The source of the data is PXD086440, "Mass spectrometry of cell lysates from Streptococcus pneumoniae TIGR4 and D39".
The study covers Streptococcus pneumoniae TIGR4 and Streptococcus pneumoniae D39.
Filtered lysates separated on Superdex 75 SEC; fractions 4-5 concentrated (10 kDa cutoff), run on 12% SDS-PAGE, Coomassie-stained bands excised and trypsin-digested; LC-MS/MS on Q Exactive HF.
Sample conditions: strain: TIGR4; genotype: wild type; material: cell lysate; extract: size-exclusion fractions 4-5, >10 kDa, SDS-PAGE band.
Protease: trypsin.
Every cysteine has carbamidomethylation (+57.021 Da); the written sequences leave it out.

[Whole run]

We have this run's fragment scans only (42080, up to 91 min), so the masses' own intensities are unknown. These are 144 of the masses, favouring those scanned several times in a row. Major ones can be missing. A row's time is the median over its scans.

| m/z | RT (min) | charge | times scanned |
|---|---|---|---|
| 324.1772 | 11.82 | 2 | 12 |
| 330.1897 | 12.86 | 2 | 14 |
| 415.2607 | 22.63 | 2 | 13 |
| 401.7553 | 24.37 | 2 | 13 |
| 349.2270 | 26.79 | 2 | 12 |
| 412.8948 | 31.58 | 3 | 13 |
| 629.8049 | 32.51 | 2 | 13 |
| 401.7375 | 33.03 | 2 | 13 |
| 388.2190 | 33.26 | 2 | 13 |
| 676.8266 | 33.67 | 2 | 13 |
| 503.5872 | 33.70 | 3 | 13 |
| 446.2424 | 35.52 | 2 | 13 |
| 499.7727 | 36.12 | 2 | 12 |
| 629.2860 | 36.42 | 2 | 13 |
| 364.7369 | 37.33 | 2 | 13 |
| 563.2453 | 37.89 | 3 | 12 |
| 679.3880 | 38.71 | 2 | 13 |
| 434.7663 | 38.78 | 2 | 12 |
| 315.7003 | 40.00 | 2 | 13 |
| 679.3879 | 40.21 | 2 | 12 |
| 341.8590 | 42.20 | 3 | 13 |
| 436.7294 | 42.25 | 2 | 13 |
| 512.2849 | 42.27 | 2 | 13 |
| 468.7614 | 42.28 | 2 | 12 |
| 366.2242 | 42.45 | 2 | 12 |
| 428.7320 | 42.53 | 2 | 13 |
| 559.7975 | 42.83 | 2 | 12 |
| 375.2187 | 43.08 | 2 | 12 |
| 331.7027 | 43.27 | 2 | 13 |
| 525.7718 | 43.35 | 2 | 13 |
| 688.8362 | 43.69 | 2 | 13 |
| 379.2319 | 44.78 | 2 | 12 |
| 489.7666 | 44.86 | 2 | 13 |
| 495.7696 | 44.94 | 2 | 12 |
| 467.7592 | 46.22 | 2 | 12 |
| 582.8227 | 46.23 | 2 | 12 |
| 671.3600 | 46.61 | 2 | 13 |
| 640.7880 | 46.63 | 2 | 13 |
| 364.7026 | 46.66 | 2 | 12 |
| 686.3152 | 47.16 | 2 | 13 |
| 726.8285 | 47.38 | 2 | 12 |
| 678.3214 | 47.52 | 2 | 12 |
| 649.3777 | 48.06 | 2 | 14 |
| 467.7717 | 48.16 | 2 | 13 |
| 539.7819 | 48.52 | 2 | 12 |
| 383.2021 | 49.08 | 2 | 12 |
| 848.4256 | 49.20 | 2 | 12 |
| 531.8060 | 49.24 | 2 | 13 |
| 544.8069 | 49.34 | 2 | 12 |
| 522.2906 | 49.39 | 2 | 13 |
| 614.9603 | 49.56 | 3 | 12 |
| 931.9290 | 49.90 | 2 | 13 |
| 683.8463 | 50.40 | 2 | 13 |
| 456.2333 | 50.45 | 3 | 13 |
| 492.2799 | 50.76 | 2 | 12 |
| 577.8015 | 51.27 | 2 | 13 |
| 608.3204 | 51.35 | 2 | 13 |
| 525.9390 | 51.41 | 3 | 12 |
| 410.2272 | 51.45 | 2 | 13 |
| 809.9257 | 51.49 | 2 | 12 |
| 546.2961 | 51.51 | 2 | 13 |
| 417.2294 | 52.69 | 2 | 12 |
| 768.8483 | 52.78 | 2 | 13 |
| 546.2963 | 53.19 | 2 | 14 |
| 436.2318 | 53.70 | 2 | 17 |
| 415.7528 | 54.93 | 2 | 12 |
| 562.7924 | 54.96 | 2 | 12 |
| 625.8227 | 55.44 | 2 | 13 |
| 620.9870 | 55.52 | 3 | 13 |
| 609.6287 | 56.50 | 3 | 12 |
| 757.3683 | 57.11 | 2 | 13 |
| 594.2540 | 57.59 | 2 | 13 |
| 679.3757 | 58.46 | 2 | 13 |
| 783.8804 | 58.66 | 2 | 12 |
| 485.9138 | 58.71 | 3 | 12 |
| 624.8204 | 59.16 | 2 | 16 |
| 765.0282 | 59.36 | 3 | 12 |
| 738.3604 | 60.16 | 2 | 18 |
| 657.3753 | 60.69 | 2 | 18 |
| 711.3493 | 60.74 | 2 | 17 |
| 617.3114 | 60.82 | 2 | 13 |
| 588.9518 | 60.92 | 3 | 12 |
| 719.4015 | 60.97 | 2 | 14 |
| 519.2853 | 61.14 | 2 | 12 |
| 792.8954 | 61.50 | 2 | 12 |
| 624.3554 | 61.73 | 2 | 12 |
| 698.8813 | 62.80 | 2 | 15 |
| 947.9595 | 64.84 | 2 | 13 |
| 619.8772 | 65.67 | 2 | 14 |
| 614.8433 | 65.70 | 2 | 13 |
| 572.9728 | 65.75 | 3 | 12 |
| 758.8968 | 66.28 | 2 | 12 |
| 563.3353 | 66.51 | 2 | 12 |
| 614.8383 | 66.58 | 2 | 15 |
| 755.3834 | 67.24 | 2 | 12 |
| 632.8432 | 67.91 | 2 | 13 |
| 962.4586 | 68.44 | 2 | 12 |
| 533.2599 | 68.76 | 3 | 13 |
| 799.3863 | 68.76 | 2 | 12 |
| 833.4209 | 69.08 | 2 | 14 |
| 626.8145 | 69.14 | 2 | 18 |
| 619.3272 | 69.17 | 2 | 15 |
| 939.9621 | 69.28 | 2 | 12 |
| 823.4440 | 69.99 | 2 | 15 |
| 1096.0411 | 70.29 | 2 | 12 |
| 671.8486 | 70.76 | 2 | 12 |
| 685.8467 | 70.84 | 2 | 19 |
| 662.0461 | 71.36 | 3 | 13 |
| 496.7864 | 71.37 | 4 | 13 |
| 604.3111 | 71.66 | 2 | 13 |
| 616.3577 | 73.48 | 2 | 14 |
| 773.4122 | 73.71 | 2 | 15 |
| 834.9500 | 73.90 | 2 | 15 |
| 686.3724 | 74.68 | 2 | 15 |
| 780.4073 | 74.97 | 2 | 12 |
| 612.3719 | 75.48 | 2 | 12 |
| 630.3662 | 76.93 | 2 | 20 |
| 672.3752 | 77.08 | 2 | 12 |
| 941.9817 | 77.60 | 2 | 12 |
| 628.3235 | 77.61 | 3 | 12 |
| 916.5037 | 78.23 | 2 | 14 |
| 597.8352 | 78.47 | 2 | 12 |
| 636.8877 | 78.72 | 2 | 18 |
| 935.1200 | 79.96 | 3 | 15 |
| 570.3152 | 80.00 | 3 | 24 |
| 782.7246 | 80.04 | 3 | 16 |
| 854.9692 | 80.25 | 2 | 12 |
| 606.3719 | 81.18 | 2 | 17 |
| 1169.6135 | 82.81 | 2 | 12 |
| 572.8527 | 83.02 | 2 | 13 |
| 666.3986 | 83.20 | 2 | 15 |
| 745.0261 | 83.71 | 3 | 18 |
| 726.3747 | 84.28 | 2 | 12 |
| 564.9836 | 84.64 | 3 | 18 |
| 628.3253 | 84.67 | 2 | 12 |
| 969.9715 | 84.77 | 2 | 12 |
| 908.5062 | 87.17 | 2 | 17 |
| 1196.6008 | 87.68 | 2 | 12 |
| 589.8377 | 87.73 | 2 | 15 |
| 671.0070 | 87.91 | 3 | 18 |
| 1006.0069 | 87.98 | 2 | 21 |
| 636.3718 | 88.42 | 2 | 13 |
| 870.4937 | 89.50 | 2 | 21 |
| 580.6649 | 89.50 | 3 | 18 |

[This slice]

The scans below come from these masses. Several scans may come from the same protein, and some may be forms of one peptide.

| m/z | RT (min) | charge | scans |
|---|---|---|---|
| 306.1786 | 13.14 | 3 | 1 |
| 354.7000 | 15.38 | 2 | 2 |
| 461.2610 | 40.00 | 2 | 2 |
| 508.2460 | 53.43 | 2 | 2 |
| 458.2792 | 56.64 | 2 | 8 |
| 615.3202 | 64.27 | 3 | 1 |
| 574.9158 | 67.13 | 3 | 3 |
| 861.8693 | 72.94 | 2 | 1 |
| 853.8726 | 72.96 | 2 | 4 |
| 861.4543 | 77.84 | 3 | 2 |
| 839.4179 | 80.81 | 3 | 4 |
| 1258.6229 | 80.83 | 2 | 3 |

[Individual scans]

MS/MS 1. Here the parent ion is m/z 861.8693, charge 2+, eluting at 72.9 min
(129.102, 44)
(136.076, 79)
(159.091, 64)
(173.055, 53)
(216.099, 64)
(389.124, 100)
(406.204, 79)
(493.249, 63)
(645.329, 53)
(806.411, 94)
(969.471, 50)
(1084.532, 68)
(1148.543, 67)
Peak annotations:
389.124	b(4)
806.411	y(8)
136.076	immonium Y
406.204	y(4)
159.091	immonium W
216.099	int. ASG
493.249	y(5)
173.055	b(2)
969.471	y(9)
129.102	y(1)-H2O
Possible sequences:
1. DGDTW[+15.9949]YYLEASGAMK: favoured, 80%
2. DGDTWYYLEASGAM[+15.9949]K: outside chance, 5%
Same sequence; the site is what is uncertain.
Source protein: Pneumococcal surface protein A (pspA, A0A0H2UMZ8)

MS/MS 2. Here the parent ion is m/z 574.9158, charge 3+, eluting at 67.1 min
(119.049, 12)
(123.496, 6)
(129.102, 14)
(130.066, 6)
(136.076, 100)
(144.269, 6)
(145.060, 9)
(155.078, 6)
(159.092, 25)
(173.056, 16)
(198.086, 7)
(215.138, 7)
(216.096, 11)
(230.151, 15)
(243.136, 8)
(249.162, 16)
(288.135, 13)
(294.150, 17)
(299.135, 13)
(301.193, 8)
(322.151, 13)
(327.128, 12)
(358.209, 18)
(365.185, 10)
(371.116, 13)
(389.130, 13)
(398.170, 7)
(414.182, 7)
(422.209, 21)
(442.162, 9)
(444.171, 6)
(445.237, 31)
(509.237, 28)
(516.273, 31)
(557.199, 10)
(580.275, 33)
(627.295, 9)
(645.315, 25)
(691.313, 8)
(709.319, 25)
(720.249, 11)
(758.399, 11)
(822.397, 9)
Peak annotations:
136.076	immonium Y
580.275	y(6)
445.237	y(5)-CH4SO
509.237	y(5)
709.319	y(7)
159.092	immonium W
422.209	y(4)
358.209	y(4)-CH4SO
294.150	y(2)
173.056	b(2)
230.151	y(2)-CH4SO
129.102	y(1)-H2O
389.130	b(4)
288.135	int. TW
371.116	b(4)-H2O
720.249	b(6)-H2O
216.096	int. ASG
758.399	y(8)-CH4SO
557.199	b(5)-H2O
365.185	y(3)
145.060	a(2)
822.397	y(8)
691.313	y(7)-H2O
243.136	int. LE
215.138	int. LE-CO
198.086	int. ASG-H2O
Possible sequences:
1. DGDTWYYLEASGAM[+15.9949]K: secure, 99%
Source protein: Pneumococcal surface protein A (pspA, A0A0H2UMZ8)

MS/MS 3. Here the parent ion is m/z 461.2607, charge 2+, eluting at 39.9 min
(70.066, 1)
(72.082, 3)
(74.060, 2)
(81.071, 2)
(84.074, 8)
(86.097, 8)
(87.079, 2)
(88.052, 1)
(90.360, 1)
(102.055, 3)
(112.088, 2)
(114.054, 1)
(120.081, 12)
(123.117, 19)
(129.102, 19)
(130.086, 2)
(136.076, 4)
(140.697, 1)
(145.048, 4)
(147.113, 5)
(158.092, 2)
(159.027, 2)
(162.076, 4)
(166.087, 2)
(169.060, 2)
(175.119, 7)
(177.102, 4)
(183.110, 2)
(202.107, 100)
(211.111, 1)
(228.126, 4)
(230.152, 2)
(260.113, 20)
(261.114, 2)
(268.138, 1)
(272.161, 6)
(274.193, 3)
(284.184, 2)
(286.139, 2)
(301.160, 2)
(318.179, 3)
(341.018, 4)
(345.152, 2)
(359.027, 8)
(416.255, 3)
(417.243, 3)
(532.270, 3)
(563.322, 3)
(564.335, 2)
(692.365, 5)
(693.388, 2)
Peak annotations:
120.081	immonium F
86.097	immonium L/I
175.119	y(1)
692.365	y(5)
416.255	y(3)
102.055	immonium E
563.322	y(4)
158.092	y(1)-NH3
74.060	a(1)
230.152	b(2)
Possible sequences:
1. TKEFLQR: probable, 90%
Source protein: Amino acid ABC transporter, ATP-binding protein (SPD_0411, A0A0H2ZQG0)

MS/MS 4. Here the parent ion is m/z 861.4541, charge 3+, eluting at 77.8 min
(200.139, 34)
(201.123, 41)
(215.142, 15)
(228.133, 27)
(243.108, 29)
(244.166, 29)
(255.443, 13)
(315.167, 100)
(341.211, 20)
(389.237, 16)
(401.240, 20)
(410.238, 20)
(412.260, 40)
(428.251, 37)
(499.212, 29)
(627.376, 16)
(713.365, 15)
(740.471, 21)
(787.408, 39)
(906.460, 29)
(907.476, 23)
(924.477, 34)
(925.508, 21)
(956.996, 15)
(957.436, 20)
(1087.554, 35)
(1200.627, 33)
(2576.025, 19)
Peak annotations:
315.167	b(3)
201.123	b(2)
428.251	b(4)
1087.554	y(9)
924.477	y(8)
200.139	int. IN-CO
1200.627	y(10)
243.108	int. QN
499.212	int. PTDGQ
906.460	y(16)++
228.133	int. IN
907.476	y(8)-NH3
410.238	b(4)-H2O
389.237	y(3)
956.996	y(17)++
Possible sequences:
1. SINLLETPTDGQILYHGQNVLEK: probable, 90%
Source protein: Amino acid ABC transporter, ATP-binding protein (SPD_0411, A0A0H2ZQG0)

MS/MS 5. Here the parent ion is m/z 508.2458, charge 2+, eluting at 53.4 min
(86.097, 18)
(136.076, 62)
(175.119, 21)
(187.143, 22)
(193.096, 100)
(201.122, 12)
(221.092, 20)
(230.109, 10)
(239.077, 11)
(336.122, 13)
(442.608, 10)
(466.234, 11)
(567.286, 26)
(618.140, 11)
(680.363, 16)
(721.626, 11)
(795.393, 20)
Peak annotations:
193.096	a(2)
136.076	immonium Y
567.286	y(4)
175.119	y(1)
795.393	y(6)
221.092	b(2)
86.097	immonium L/I
680.363	y(5)
336.122	b(3)
466.234	y(3)
Possible sequences:
1. GYDLTQYR: secure, 99%
Source protein: Amino acid ABC transporter, ATP-binding protein (SPD_0411, A0A0H2ZQG0)

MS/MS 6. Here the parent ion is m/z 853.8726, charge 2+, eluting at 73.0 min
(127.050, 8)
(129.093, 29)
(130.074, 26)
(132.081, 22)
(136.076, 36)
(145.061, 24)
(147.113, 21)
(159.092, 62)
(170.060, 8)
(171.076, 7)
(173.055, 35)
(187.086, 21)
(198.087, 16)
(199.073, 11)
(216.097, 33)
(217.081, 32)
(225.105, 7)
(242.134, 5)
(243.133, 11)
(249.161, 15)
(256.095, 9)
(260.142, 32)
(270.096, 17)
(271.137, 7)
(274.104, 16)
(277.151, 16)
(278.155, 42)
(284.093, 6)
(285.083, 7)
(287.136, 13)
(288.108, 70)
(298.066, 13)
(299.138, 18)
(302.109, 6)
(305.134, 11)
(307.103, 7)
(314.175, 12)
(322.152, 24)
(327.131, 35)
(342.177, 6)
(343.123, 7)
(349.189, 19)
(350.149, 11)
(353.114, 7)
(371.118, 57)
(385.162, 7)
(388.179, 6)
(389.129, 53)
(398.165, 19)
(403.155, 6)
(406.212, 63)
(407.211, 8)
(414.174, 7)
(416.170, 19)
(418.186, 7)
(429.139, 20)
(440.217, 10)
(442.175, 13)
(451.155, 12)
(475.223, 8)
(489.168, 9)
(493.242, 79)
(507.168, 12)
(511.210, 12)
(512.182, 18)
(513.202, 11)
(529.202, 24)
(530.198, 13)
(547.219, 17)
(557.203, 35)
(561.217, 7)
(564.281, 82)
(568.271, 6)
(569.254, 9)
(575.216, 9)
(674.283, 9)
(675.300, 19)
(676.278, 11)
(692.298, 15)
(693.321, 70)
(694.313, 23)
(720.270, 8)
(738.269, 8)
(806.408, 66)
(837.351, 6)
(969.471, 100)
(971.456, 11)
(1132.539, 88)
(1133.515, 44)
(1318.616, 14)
Compared with scan 2, the neutral mass is about 15.99 Da lighter. The peaks in common include scan 2's b(2) and b(4). Shifted by that mass: scan 2's y(2) to 278.155, y(3) to 349.189, y(4) to 406.212, y(5) to 493.242, y(6) to 564.281.
Peak annotations:
969.471	y(9)
1132.539	y(10)
564.281	y(6)
493.242	y(5)
693.321	y(7)
806.408	y(8)
406.212	y(4)
159.092	immonium W
371.118	b(4)-H2O
389.129	b(4)
278.155	y(2)
136.076	immonium Y
173.055	b(2)
557.203	b(5)-H2O
216.097	int. ASG
260.142	y(2)-H2O
217.081	int. DT
322.152	int. WY-CO
145.061	a(2)
147.113	y(1)
349.189	y(3)
198.087	int. ASG-H2O
274.104	int. GDT
1318.616	y(11)
287.136	int. ASGA
350.149	int. WY
199.073	int. DT-H2O
243.133	int. LE
440.217	int. YYL
256.095	int. GDT-H2O
575.216	b(5)
720.270	b(6)-H2O
738.269	b(6)
Possible sequences:
1. DGDTWYYLEASGAMK: secure, 98%
Source protein: Pneumococcal surface protein A (pspA, A0A0H2UMZ8)

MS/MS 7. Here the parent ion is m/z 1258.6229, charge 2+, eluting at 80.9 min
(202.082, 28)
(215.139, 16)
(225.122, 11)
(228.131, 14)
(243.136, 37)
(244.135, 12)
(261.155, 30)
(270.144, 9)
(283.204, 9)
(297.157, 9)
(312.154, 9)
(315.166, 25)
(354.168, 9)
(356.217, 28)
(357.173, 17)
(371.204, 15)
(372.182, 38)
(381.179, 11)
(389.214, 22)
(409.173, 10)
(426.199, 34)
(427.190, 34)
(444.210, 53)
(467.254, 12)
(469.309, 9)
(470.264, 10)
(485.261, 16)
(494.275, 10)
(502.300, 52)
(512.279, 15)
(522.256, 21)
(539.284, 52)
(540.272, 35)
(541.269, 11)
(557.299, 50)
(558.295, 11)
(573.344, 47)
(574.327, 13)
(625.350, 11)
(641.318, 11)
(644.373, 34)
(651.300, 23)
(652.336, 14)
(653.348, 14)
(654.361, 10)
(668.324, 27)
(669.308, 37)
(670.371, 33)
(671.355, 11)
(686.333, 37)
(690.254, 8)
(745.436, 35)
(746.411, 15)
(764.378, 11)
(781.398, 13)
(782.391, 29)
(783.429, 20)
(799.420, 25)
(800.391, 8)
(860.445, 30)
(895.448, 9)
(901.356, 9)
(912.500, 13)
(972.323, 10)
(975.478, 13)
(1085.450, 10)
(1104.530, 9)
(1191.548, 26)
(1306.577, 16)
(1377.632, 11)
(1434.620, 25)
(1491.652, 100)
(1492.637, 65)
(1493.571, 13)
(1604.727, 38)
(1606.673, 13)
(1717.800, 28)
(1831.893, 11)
Peak annotations:
1491.652	y(15)
444.210	b(4)
502.300	y(4)
539.284	b(5)-H2O
557.299	b(5)
573.344	y(5)
1604.727	y(16)
372.182	y(3)-NH3
669.308	b(6)-NH3
243.136	b(2)
686.333	b(6)
540.272	b(5)-NH3
644.373	y(6)
426.199	b(4)-H2O
427.190	b(4)-NH3
860.445	y(8)
261.155	y(2)
782.391	b(7)-NH3
356.217	int. LEI
1717.800	y(17)
202.082	int. SN
668.324	b(6)-H2O
1191.548	y(11)
315.166	int. ISN
1434.620	y(14)
799.420	b(7)
389.214	y(3)
215.139	a(2)
1306.577	y(12)
371.204	y(3)-H2O
781.398	b(7)-H2O
975.478	y(9)
912.500	b(8)
1377.632	y(13)
225.122	b(2)-H2O
470.264	int. NLEI
1104.530	y(10)
297.157	int. ISN-H2O
312.154	b(3)-H2O
Possible sequences:
1. EISNLEILLGGADSEDDTAALQNK: secure, 99%
Source protein: Pneumococcal surface protein A (pspA, A0A0H2UMZ8)

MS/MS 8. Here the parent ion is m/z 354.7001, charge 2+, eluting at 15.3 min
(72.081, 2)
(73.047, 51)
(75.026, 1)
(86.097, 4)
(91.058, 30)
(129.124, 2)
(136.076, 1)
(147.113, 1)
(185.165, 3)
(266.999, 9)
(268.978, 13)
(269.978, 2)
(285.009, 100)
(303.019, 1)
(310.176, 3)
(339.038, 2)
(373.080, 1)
Peak annotations: none
Possible sequences: unassigned

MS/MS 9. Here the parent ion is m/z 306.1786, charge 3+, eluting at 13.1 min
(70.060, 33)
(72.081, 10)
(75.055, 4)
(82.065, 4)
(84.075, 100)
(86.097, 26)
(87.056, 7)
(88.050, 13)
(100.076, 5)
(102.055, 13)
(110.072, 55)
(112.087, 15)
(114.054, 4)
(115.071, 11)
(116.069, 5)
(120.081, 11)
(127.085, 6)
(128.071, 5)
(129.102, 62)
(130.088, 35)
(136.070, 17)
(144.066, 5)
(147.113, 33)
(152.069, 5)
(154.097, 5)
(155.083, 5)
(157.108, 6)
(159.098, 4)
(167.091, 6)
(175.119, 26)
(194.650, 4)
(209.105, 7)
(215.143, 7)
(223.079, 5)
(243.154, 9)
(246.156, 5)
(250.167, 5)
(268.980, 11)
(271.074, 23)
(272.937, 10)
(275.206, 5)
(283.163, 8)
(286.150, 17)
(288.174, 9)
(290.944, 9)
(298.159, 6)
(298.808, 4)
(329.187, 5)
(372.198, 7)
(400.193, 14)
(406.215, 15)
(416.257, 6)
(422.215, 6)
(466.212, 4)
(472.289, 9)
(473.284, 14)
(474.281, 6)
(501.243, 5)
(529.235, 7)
Peak annotations:
129.102	y(1)-H2O
130.088	y(1)-NH3
147.113	y(1)
86.097	immonium L/I
286.150	b(2)
112.087	immonium R-NH3
400.193	b(3)
102.055	immonium E
372.198	a(3)
87.056	immonium N
529.235	b(4)
250.167	y(4)-H2O++
501.243	a(4)
275.206	y(2)
194.650	y(3)++
Possible sequences:
1. RENELKK: secure, 98%
Source protein: Large ribosomal subunit protein uL29 (rpmC, Q04MM8)

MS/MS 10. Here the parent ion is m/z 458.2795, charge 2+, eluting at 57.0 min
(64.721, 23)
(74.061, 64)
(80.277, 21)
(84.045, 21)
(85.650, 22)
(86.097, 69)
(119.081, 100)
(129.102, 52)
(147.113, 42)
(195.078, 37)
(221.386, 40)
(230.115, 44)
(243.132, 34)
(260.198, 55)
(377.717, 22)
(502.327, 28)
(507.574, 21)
Peak annotations:
86.097	immonium L/I
74.061	a(1)
260.198	y(2)
129.102	y(1)-H2O
230.115	b(2)
147.113	y(1)
243.132	int. LE
502.327	y(4)
84.045	immonium E-H2O
Possible sequences:
1. TQAILEIK: favoured, 75%
Source protein: Amino acid ABC transporter, ATP-binding protein (SPD_0411, A0A0H2ZQG0), if the peptide is right

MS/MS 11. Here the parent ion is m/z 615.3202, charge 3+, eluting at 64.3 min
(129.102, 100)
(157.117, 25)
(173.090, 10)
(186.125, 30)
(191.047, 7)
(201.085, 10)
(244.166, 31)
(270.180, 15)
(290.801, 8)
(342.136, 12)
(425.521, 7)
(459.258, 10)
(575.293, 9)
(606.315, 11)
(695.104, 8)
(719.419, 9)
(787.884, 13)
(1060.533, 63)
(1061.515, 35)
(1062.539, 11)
Peak annotations:
129.102	a(2)
1060.533	y(9)
244.166	y(2)
186.125	int. GK
270.180	b(3)
787.884	y(14)++
606.315	y(5)
459.258	y(4)
201.085	int. AE
719.419	y(6)
Possible sequences:
1. GVIAEEGKPEDLFTNPK: probable, 90%
Source protein: Amino acid ABC transporter, ATP-binding protein (SPD_0411, A0A0H2ZQG0)

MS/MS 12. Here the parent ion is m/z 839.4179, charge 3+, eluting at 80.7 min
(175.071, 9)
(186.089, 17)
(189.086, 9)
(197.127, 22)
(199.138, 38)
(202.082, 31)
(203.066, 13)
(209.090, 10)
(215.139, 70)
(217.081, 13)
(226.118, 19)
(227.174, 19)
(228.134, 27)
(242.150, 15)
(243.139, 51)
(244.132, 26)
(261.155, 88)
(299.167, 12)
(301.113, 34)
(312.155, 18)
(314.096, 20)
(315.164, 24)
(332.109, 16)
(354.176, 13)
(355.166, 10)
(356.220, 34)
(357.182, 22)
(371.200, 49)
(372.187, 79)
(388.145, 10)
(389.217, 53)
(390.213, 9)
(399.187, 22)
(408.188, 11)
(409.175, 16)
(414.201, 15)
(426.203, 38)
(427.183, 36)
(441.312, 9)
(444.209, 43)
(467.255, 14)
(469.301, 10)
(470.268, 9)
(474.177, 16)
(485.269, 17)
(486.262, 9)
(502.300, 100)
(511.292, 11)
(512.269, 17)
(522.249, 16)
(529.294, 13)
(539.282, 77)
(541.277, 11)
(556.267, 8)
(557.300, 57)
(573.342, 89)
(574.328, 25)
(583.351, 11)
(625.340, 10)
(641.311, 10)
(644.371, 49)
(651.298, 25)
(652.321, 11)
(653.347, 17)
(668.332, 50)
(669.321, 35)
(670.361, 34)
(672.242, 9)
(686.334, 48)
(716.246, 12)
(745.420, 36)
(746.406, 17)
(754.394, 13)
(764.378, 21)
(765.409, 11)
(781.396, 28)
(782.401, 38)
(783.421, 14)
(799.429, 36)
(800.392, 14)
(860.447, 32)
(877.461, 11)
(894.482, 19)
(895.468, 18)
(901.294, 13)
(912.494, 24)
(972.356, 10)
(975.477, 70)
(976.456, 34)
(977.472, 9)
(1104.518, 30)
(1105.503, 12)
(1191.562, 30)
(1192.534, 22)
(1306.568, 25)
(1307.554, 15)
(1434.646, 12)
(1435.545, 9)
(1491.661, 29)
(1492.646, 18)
The same neutral mass as scan 7, at another charge and at about the same time. Shared peaks include that scan's y(6), y(8), y(9), y(10), y(11), y(12), y(14) and y(15).
Peak annotations:
502.300	y(4)
573.342	y(5)
261.155	y(2)
372.187	y(3)-NH3
539.282	b(5)-H2O
975.477	y(9)
215.139	a(2)
557.300	b(5)
389.217	y(3)
243.139	y(4)-NH3++
668.332	b(6)-H2O
644.371	y(6)
686.334	b(6)
444.209	b(4)
782.401	b(7)-NH3
426.203	b(4)-H2O
427.183	b(4)-NH3
799.429	b(7)
745.420	y(7)
669.321	b(6)-NH3
356.220	int. LEI
301.113	int. GGAD
860.447	y(8)
202.082	int. SN
1104.518	y(10)
1191.562	y(11)
1491.661	y(15)
781.396	b(7)-H2O
228.134	int. NL
244.132	y(2)-NH3
1306.568	y(12)
912.494	b(8)
314.096	int. DSE-H2O
894.482	b(8)-H2O
227.174	int. IL
895.468	b(8)-NH3
312.155	b(3)-H2O
186.089	int. GGA
485.269	y(4)-NH3
332.109	int. DSE
242.150	int. LQ
217.081	int. SE
203.066	int. DS
1434.646	y(14)
469.301	int. LEIL
175.071	int. DS-CO
189.086	int. SE-CO
Possible sequences:
1. EISNLEILLGGADSEDDTAALQNK: secure, 99%
Source protein: Pneumococcal surface protein A (pspA, A0A0H2UMZ8)

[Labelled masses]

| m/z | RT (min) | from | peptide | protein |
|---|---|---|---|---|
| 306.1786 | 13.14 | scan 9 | RENELKK | rpmC |
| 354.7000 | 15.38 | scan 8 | unknown | - |
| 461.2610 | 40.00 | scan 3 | TKEFLQR | Amino acid ABC transporter, ATP-binding protein (A0A0H2ZQG0) |
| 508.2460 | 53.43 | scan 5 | GYDLTQYR | Amino acid ABC transporter, ATP-binding protein (A0A0H2ZQG0) |
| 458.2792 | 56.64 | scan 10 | TQAILEIK (uncertain) | Amino acid ABC transporter, ATP-binding protein (A0A0H2ZQG0), if the peptide is right |
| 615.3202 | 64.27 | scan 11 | GVIAEEGKPEDLFTNPK | Amino acid ABC transporter, ATP-binding protein (A0A0H2ZQG0) |
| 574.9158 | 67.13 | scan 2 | DGDTWYYLEASGAM[+15.9949]K | pspA |
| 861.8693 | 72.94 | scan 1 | DGDTW[+15.9949]YYLEASGAMK (site uncertain) | pspA |
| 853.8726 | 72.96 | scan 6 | DGDTWYYLEASGAMK | pspA |
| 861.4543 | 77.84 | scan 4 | SINLLETPTDGQILYHGQNVLEK | Amino acid ABC transporter, ATP-binding protein (A0A0H2ZQG0) |
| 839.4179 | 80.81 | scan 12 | EISNLEILLGGADSEDDTAALQNK | pspA |
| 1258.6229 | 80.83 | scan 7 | EISNLEILLGGADSEDDTAALQNK | pspA |

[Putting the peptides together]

- Scans 1, 2, 6, 7 and 12: 2 peptides of Pneumococcal surface protein A (pspA, A0A0H2UMZ8). These scans cover residues 396-419 and 571-585 of its 744 residues.
- Scans 3, 4, 5 and 11: 4 peptides of Amino acid ABC transporter, ATP-binding protein (SPD_0411, A0A0H2ZQG0). These scans cover residues 50-80, 217-233 and 237-243 of its 246 residues. Scan 10 may belong here too.